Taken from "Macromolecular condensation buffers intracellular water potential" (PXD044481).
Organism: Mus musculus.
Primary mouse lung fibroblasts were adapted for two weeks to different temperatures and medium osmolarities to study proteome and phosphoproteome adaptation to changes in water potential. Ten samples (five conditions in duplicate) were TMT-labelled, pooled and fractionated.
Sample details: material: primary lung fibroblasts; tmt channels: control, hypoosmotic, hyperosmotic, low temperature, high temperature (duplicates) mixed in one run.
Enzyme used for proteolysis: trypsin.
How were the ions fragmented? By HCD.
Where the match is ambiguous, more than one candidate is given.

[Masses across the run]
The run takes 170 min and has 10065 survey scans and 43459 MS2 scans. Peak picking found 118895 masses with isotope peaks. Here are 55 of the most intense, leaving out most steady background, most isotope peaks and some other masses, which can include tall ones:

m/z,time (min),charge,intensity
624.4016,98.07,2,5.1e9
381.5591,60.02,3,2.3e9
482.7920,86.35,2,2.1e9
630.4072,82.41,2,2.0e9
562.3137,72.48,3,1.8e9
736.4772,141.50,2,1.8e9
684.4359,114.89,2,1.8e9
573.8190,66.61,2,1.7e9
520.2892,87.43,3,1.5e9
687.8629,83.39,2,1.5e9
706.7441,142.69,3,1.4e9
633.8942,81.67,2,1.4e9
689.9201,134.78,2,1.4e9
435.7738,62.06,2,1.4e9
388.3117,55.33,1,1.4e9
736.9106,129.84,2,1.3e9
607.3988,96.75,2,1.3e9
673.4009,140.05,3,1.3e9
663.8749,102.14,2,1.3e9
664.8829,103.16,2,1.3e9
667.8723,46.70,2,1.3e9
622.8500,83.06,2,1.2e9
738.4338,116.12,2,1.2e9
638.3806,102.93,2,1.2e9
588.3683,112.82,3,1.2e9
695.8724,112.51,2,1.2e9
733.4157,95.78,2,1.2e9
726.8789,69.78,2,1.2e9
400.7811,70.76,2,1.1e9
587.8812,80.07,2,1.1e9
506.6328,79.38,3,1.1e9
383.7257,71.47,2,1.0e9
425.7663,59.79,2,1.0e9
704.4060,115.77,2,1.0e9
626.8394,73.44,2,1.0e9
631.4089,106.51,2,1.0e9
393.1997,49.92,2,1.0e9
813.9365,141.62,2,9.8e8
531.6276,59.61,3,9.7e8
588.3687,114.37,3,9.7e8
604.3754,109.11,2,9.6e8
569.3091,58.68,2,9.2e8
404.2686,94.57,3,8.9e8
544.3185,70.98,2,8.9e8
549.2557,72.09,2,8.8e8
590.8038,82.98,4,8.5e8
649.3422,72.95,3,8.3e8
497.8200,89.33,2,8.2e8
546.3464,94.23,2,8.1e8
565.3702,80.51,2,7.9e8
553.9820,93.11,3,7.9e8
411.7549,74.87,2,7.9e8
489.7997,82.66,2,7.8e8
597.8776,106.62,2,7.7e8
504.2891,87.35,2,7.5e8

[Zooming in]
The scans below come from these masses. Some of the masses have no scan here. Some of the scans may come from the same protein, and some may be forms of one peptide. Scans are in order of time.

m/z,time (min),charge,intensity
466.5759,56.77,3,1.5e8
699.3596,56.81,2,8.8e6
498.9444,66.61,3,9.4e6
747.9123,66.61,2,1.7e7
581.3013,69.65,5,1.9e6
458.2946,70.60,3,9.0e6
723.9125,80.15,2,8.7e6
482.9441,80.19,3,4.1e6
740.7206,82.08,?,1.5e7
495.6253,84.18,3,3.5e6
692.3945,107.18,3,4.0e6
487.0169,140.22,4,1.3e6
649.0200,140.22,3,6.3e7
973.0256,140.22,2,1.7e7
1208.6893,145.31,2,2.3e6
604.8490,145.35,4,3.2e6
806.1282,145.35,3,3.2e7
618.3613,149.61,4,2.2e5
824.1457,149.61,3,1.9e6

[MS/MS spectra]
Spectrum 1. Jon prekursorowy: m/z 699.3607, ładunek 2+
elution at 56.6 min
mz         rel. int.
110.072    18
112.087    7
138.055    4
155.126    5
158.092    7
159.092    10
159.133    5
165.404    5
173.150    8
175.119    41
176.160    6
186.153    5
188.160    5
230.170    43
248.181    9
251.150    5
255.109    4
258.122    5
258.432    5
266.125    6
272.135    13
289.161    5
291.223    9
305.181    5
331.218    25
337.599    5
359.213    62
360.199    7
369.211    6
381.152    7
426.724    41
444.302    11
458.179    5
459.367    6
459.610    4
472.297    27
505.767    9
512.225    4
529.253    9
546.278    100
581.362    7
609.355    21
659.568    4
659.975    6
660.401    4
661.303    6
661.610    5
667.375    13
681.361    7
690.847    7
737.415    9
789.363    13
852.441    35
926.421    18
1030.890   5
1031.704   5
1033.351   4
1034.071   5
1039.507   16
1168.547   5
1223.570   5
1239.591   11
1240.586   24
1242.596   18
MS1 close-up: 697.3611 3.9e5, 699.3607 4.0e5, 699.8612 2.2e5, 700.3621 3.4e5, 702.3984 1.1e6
Matched peaks: 110.072 imm(H), 112.087 imm(R-NH3), 158.092 y1-NH3, 159.092 imm(W), 175.119 y1, 230.170 cleaved tag, 251.150 internal IH, 258.122 internal WA, 266.125 internal HQ, 272.135 y2-NH3, 289.161 y2, 331.218 a1, 359.213 b1, 360.199 y3, 369.211 b4++, 381.152 internal HQD, 426.724 b5++, 444.302 a2, 472.297 b2, 529.253 y4-NH3, 546.278 y4, 581.362 a3, 609.355 b3, 661.303 y5, 690.847 p-NH3++, 737.415 b4, 789.363 y6, 852.441 b5, 926.421 y7, 1039.507 y8
Best match: [TMT6plex]-EIHQDWANR [very strong]
Source protein: Protein BRICK1 (Brk1, Q91VR8)

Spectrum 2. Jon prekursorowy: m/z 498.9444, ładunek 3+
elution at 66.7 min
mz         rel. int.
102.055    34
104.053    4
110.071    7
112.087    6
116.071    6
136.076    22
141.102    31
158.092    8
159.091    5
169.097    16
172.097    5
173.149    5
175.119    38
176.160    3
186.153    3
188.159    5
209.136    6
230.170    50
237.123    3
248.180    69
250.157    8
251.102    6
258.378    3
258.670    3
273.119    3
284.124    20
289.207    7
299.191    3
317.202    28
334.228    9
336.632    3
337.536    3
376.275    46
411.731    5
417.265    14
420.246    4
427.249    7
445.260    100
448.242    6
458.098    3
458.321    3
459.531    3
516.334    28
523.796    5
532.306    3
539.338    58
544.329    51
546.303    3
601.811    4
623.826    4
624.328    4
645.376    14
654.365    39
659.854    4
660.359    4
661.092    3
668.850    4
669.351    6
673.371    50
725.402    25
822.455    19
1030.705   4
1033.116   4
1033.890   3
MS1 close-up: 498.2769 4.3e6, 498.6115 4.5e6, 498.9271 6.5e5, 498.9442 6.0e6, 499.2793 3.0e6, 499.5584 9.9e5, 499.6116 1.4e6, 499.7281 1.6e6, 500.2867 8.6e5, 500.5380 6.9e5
Matched peaks: 102.055 imm(E), 136.076 imm(Y), 141.102 internal PA-CO, 169.097 internal PA, 230.170 cleaved tag, 284.124 internal PAD, 289.207 a1, 317.202 b1, 376.275 y1, 411.731 y5++, 417.265 a2, 427.249 b2-H2O, 445.260 b2, 516.334 a3, 539.338 y2, 544.329 b3, 645.376 a4, 654.365 y3, 673.371 b4, 725.402 y4, 822.455 y5
Best match: [TMT6plex]-SQVEPADYK[TMT6plex] [very strong]
Source protein: Phosphatidylinositol transfer protein beta isoform (Pitpnb, P53811)

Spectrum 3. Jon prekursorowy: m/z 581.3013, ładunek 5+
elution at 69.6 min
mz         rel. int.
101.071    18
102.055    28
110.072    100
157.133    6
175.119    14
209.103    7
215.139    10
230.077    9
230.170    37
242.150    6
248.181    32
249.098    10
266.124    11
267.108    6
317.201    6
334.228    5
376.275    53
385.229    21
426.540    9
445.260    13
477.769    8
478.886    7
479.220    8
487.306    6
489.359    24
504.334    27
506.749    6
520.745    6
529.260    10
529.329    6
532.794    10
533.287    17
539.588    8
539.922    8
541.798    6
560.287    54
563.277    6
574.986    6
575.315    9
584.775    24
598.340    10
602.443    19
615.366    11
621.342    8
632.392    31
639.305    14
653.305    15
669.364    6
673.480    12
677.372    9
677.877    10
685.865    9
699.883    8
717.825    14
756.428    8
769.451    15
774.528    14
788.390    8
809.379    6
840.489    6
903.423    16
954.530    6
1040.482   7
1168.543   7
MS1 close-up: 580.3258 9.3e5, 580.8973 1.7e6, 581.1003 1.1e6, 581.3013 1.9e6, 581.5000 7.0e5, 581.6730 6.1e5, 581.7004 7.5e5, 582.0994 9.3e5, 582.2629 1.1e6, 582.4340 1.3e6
Matched peaks: 101.071 imm(Q), 102.055 imm(E), 110.072 imm(H), 209.103 internal AH, 230.170 cleaved tag, 242.150 internal LQ, 249.098 internal HE-H2O, 266.124 internal HQ, 267.108 internal HE, 317.201 b1, 376.275 y1, 385.229 y4++, 445.260 b2, 477.769 y6++, 478.886 b10+++, 479.220 b10+++ iso1, 487.306 y2-NH3, 504.334 y2, 520.745 b7++, 533.287 y7-NH3++, 541.798 y7++, 560.287 b3, 584.775 b8++, 598.340 y8++, 615.366 y3-NH3, 632.392 y3, 653.305 b9++, 677.372 y10++, 677.877 y10++ iso1, 717.825 b10++, 769.451 y4, 840.489 y5, 903.423 b6, 954.530 y6, 1040.482 b7, 1168.543 b8
Best match: [TMT6plex]-SQDLDDHQHELSALQNAHQQK[TMT6plex] as its M+2 isotope [very strong]
Source protein: Thyroid hormone receptor interactor 11 (Trip11, B2RY51)

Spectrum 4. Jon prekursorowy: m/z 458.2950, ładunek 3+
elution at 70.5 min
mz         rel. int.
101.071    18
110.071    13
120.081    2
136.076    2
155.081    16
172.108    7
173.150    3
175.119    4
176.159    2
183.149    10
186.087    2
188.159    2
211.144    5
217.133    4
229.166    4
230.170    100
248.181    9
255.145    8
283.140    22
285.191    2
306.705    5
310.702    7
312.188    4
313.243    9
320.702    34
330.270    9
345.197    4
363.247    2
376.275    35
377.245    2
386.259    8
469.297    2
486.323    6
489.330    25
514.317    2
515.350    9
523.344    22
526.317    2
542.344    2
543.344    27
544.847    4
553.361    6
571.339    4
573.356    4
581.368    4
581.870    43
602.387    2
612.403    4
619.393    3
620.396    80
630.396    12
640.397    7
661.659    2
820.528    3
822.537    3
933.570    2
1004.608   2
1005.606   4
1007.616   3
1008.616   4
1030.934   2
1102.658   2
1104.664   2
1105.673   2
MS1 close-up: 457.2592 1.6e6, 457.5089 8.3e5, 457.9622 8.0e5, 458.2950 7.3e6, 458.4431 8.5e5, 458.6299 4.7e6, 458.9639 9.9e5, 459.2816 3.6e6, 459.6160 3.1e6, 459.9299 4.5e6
Matched peaks: 101.071 imm(Q), 120.081 imm(F), 183.149 a2, 211.144 b2, 230.170 cleaved tag, 283.140 internal PGQ, 310.702 y3++, 376.275 y1, 377.245 b5++, 489.330 y4++, 523.344 y2, 543.344 internal GQK[TMT6plex], 544.847 y5-NH3++, 553.361 y5++, 573.356 y6-NH3++, 581.870 y6++, 602.387 y3-H2O, 620.396 y3, 630.396 y7++, 640.397 internal PGQK[TMT6plex]
Best match: LPGQK[TMT6plex]PFK[TMT6plex] [very strong]
Source protein: Pyridoxal-dependent decarboxylase domain-containing protein 1 (Pdxdc1, Q99K01)

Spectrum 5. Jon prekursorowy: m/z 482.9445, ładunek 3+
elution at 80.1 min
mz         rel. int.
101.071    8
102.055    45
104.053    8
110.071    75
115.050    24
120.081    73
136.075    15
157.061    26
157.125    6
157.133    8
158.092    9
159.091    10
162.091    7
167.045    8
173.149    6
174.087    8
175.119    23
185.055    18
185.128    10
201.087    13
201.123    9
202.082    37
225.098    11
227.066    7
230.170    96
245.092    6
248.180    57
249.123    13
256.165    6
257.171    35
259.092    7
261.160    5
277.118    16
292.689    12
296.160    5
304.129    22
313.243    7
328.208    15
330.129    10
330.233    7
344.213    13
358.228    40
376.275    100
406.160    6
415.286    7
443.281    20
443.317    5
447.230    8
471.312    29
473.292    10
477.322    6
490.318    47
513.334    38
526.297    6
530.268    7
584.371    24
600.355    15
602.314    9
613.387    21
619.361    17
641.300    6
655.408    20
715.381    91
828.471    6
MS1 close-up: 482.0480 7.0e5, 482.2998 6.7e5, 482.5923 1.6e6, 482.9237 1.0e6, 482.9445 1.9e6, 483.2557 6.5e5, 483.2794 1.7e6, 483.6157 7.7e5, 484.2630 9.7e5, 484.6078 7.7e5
Matched peaks: 101.071 imm(Q), 102.055 imm(E), 230.170 cleaved tag, 330.233 a1, 358.228 b1, 376.275 y1, 443.317 a2, 471.312 b2, 473.292 y2-NH3, 490.318 y2, 600.355 b3, 619.361 y3, 715.381 b4, 828.471 b5
Best match: [TMT6plex]-QIEDLENK[TMT6plex] [very strong]
Source protein: Thyroid hormone receptor interactor 11 (Trip11, B2RY51)

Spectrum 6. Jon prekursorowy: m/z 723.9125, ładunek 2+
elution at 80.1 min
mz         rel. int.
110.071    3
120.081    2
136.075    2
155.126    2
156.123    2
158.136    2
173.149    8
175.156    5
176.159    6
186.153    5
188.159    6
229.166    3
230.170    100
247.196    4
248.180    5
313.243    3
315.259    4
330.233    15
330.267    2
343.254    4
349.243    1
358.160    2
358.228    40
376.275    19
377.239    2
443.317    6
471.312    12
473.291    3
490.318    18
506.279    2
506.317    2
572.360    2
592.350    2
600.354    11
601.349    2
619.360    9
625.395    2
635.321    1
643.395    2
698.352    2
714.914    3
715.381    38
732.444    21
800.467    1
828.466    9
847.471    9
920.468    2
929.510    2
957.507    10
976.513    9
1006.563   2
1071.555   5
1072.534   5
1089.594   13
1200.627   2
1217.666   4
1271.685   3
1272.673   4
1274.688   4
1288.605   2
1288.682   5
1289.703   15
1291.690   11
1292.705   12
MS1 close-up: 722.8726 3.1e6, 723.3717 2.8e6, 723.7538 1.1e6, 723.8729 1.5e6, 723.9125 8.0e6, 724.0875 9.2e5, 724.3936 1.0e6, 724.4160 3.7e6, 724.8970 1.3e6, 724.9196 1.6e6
The same neutral mass as scan 5, at another charge and at about the same time. Shared peaks include that scan's b1, b2, b3, b4, b5, y1, y2 and y3.
Matched peaks: 230.170 cleaved tag, 330.233 a1, 358.160 internal IED, 358.228 b1, 376.275 y1, 443.317 a2, 471.312 b2, 473.291 y2-NH3, 490.318 y2, 572.360 a3, 600.354 b3, 601.349 y3-H2O, 619.360 y3, 698.352 b4-NH3, 714.914 p-H2O++, 715.381 b4, 732.444 y4, 800.467 a5, 828.466 b5, 847.471 y5, 929.510 a6, 957.507 b6, 976.513 y6, 1071.555 b7, 1089.594 y7
Best match: [TMT6plex]-QIEDLENK[TMT6plex] [very strong]
Source protein: Thyroid hormone receptor interactor 11 (Trip11, B2RY51)

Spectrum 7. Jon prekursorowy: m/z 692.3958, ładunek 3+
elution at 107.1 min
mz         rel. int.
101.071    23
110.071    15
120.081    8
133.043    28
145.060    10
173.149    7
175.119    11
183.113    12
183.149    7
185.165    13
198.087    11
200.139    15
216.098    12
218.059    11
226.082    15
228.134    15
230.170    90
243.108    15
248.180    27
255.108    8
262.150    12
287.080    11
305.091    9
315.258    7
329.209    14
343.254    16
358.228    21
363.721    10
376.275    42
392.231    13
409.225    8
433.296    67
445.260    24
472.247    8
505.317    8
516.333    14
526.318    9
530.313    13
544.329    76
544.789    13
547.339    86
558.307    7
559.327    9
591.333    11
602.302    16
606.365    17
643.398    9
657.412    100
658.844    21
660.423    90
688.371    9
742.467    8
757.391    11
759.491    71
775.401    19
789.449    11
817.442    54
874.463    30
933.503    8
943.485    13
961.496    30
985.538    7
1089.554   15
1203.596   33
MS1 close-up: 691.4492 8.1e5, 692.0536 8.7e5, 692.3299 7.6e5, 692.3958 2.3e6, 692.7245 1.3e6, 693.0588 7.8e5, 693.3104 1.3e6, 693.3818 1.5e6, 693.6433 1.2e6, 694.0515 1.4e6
Matched peaks: 101.071 imm(Q), 133.043 imm(C(cam)), 145.060 internal GS, 198.087 internal SQ-H2O, 200.139 internal NI-CO, 216.098 internal SQ, 218.059 internal C[Carbamidomethyl]G, 228.134 internal NI, 230.170 cleaved tag, 243.108 internal QN, 287.080 internal C[Carbamidomethyl]GS-H2O, 305.091 internal C[Carbamidomethyl]GS, 358.228 b1, 376.275 y1, 433.296 y2, 445.260 b2, 516.333 a3, 526.318 b3-H2O, 530.313 y3-NH3, 544.329 b3, 547.339 y3, 643.398 y4-NH3, 657.412 b4, 660.423 y4, 742.467 y5-NH3, 759.491 y5, 789.449 a5, 817.442 b5, 874.463 b6, 933.503 a7, 943.485 b7-H2O, 961.496 b7, 1089.554 b8, 1203.596 b9
Best match: [TMT6plex]-QSVLC[Carbamidomethyl]GSQNIVLNGK[TMT6plex] [very strong]
Source protein: Dynactin subunit 5 (Dctn5, Q9QZB9)

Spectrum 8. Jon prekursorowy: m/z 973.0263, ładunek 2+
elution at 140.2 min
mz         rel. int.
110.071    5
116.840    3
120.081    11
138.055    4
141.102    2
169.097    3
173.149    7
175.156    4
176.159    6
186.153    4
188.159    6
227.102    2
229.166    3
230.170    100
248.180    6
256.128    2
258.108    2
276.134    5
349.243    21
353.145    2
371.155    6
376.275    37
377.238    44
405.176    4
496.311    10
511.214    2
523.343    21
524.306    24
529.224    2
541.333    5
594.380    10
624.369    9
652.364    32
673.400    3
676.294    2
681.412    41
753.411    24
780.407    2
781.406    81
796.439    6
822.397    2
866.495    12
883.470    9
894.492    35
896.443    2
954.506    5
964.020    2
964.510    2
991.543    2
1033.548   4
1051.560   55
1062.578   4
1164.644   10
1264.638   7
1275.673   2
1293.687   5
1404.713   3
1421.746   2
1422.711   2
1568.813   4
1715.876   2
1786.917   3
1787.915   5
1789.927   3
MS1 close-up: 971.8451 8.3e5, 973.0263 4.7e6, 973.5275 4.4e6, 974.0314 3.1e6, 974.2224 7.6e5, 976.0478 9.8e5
Matched peaks: 120.081 imm(F), 141.102 internal PA-CO, 169.097 internal PA, 230.170 cleaved tag, 256.128 internal PAS, 258.108 internal QE, 276.134 internal FQ, 349.243 a1, 371.155 internal PASD, 376.275 y1, 377.238 b1, 405.176 internal FQE, 496.311 a2, 523.343 y2, 524.306 b2, 529.224 internal PASDSA, 594.380 y3, 624.369 a3, 652.364 b3, 681.412 y4, 753.411 a4, 781.406 b4, 796.439 y5, 866.495 a5, 883.470 y6, 894.492 b5, 954.506 y7, 964.020 p-H2O++, 964.510 p-NH3++, 991.543 b6, 1033.548 y8-H2O, 1051.560 y8, 1062.578 b7, 1164.644 y9, 1264.638 b9, 1275.673 y10-H2O, 1293.687 y10, 1421.746 y11, 1422.711 b11, 1568.813 y12
Best match: [TMT6plex]-FFQELPASDSAFK[TMT6plex] [very strong]
Source protein: Pyridoxal-dependent decarboxylase domain-containing protein 1 (Pdxdc1, Q99K01)

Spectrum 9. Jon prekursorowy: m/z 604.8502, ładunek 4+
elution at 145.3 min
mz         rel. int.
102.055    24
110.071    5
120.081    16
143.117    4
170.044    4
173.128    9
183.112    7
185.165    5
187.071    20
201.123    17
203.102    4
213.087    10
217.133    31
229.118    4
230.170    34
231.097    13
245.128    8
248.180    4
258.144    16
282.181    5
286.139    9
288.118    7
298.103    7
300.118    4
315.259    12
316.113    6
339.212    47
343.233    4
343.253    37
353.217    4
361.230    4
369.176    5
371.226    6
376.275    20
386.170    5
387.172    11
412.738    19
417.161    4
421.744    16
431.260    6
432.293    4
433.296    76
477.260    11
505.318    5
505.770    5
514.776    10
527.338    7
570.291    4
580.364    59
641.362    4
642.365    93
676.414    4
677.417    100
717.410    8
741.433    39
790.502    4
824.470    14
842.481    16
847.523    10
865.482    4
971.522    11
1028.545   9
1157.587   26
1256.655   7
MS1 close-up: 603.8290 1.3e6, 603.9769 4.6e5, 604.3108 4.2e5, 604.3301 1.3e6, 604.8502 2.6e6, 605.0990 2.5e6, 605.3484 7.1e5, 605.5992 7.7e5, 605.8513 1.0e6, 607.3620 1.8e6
Matched peaks: 102.055 imm(E), 120.081 imm(F), 173.128 internal VT-CO, 183.112 internal VT-H2O, 187.071 internal EG, 201.123 internal VT, 203.102 internal TE-CO, 213.087 internal TE-H2O, 217.133 internal PF-CO, 229.118 internal EV, 230.170 cleaved tag, 231.097 internal TE, 245.128 internal PF, 258.144 internal SLG, 286.139 internal GEV, 288.118 internal TEG, 298.103 internal EGE-H2O, 300.118 internal PSD, 315.259 a1, 316.113 internal EGE, 339.212 y4++, 343.253 b1, 371.226 internal ISLG, 376.275 y1, 417.161 internal TEGE, 433.296 y2, 527.338 b3, 580.364 y3, 642.365 b4, 677.417 y4, 741.433 b5, 790.502 y5, 824.470 b6-H2O, 842.481 b6, 847.523 y6, 971.522 b7, 1028.545 b8, 1157.587 b9, 1256.655 b10
Best match: [TMT6plex]-LPSDVTEGEVISLGLPFGK[TMT6plex] [very strong]
Source protein: Polypyrimidine tract-binding protein 1 (Ptbp1, P17225)

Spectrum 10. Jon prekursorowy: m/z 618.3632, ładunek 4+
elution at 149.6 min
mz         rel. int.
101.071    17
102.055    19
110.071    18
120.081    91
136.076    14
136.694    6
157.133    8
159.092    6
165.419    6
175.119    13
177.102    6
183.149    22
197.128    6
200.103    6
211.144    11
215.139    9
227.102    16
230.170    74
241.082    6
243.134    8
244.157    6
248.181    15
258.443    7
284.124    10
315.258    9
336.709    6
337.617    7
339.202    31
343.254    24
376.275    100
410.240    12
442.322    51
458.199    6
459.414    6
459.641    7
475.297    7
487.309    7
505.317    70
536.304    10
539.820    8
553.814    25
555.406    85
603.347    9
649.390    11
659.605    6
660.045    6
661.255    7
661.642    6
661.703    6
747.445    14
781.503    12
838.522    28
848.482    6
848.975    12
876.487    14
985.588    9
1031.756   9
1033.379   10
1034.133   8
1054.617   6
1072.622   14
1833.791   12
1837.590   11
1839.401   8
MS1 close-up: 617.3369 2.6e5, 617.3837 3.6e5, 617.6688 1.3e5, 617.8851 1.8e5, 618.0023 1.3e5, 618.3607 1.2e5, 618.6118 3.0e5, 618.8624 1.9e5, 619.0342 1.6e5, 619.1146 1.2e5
Matched peaks: 101.071 imm(Q), 102.055 imm(E), 120.081 imm(F), 183.149 internal LP-CO, 200.103 internal QA, 211.144 internal LP, 215.139 internal LE-CO, 227.102 internal PE, 230.170 cleaved tag, 243.134 internal LE, 244.157 y2-H2O++, 284.124 internal PEG, 315.258 a1, 339.202 internal PIQ, 343.254 b1, 376.275 y1, 410.240 internal PIQA, 442.322 b2, 487.309 y2-H2O, 505.317 y2, 555.406 b3, 747.445 y4, 781.503 b5, 838.522 b6, 876.487 y5, 985.588 b7, 1054.617 b8-H2O, 1072.622 b8
Best match: [TMT6plex]-IVLPEGFSPIQALEELEK[TMT6plex] [very strong]
Source protein: WD repeat-containing protein 81 (Wdr81, Q5ND34)

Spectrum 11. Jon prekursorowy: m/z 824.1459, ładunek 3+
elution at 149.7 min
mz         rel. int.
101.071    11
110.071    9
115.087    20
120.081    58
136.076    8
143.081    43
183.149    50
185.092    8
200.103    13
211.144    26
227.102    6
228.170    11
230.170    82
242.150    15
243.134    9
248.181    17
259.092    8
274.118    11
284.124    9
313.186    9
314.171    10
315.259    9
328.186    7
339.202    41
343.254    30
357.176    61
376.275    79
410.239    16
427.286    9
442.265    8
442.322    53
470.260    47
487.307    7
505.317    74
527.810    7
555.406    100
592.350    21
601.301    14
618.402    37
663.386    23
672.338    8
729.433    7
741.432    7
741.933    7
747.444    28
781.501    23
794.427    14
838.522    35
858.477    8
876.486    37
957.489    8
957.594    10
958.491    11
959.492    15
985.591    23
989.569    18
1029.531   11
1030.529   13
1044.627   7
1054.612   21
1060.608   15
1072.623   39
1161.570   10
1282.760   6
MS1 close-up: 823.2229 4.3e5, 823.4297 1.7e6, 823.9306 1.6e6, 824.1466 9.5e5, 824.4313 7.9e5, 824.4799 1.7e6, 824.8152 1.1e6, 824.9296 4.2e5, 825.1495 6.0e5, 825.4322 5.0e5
Same neutral mass as scan 10, in a different charge state and at about the same time. Shared peaks include that scan's b5, b6, b7, b8, y1, y2, y4 and y5.
Matched peaks: 101.071 imm(Q), 120.081 imm(F), 183.149 internal LP-CO, 185.092 internal SP, 200.103 internal QA, 211.144 internal LP, 227.102 internal PE, 230.170 cleaved tag, 242.150 internal IQ, 243.134 internal LE, 259.092 internal EE, 284.124 internal PEG, 313.186 internal IQA, 314.171 internal ALE, 315.259 a1, 339.202 internal PIQ, 343.254 b1, 376.275 y1, 410.239 internal PIQA, 442.322 b2, 487.307 y2-H2O, 505.317 y2, 555.406 b3, 618.402 y3, 729.433 y4-H2O, 747.444 y4, 781.501 b5, 838.522 b6, 858.477 y5-H2O, 876.486 y5, 957.594 a7, 985.591 b7, 989.569 y6, 1044.627 a8, 1054.612 b8-H2O, 1060.608 y7, 1072.623 b8, 1282.760 b10
Best match: [TMT6plex]-IVLPEGFSPIQALEELEK[TMT6plex] [very strong]
Source protein: WD repeat-containing protein 81 (Wdr81, Q5ND34)

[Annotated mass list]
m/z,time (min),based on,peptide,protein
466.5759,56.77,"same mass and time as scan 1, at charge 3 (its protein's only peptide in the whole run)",[TMT6plex]-EIHQDWANR,Brk1 (rests on one peptide)
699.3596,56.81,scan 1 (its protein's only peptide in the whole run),[TMT6plex]-EIHQDWANR,Brk1 (rests on one peptide)
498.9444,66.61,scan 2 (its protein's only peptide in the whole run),[TMT6plex]-SQVEPADYK[TMT6plex],Pitpnb (rests on one peptide)
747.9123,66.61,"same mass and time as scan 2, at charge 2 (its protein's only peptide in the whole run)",[TMT6plex]-SQVEPADYK[TMT6plex],Pitpnb (rests on one peptide)
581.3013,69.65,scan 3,[TMT6plex]-SQDLDDHQHELSALQNAHQQK[TMT6plex] as its M+2 isotope,Trip11
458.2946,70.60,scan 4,LPGQK[TMT6plex]PFK[TMT6plex],Pdxdc1
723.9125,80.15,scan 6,[TMT6plex]-QIEDLENK[TMT6plex],Trip11
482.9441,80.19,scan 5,[TMT6plex]-QIEDLENK[TMT6plex],Trip11
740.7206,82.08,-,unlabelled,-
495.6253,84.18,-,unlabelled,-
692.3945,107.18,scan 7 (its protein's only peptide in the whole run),[TMT6plex]-QSVLC[Carbamidomethyl]GSQNIVLNGK[TMT6plex],Dctn5 (rests on one peptide)
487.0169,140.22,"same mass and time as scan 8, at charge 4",[TMT6plex]-FFQELPASDSAFK[TMT6plex],Pdxdc1
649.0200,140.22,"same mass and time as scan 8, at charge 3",[TMT6plex]-FFQELPASDSAFK[TMT6plex],Pdxdc1
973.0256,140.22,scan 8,[TMT6plex]-FFQELPASDSAFK[TMT6plex],Pdxdc1
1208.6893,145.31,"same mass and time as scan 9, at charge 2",[TMT6plex]-LPSDVTEGEVISLGLPFGK[TMT6plex],Ptbp1
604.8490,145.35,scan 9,[TMT6plex]-LPSDVTEGEVISLGLPFGK[TMT6plex],Ptbp1
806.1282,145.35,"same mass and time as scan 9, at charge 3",[TMT6plex]-LPSDVTEGEVISLGLPFGK[TMT6plex],Ptbp1
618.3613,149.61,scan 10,[TMT6plex]-IVLPEGFSPIQALEELEK[TMT6plex],Wdr81
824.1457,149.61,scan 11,[TMT6plex]-IVLPEGFSPIQALEELEK[TMT6plex],Wdr81

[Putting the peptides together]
- Scans 3, 5 and 6: 2 peptides of Thyroid hormone receptor interactor 11 (Trip11, B2RY51). These scans cover residues 226-246 and 307-314 of its 1976 residues.
- Scans 4 and 8: 2 peptides of Pyridoxal-dependent decarboxylase domain-containing protein 1 (Pdxdc1, Q99K01). These scans cover residues 394-406 and 701-708 of its 787 residues.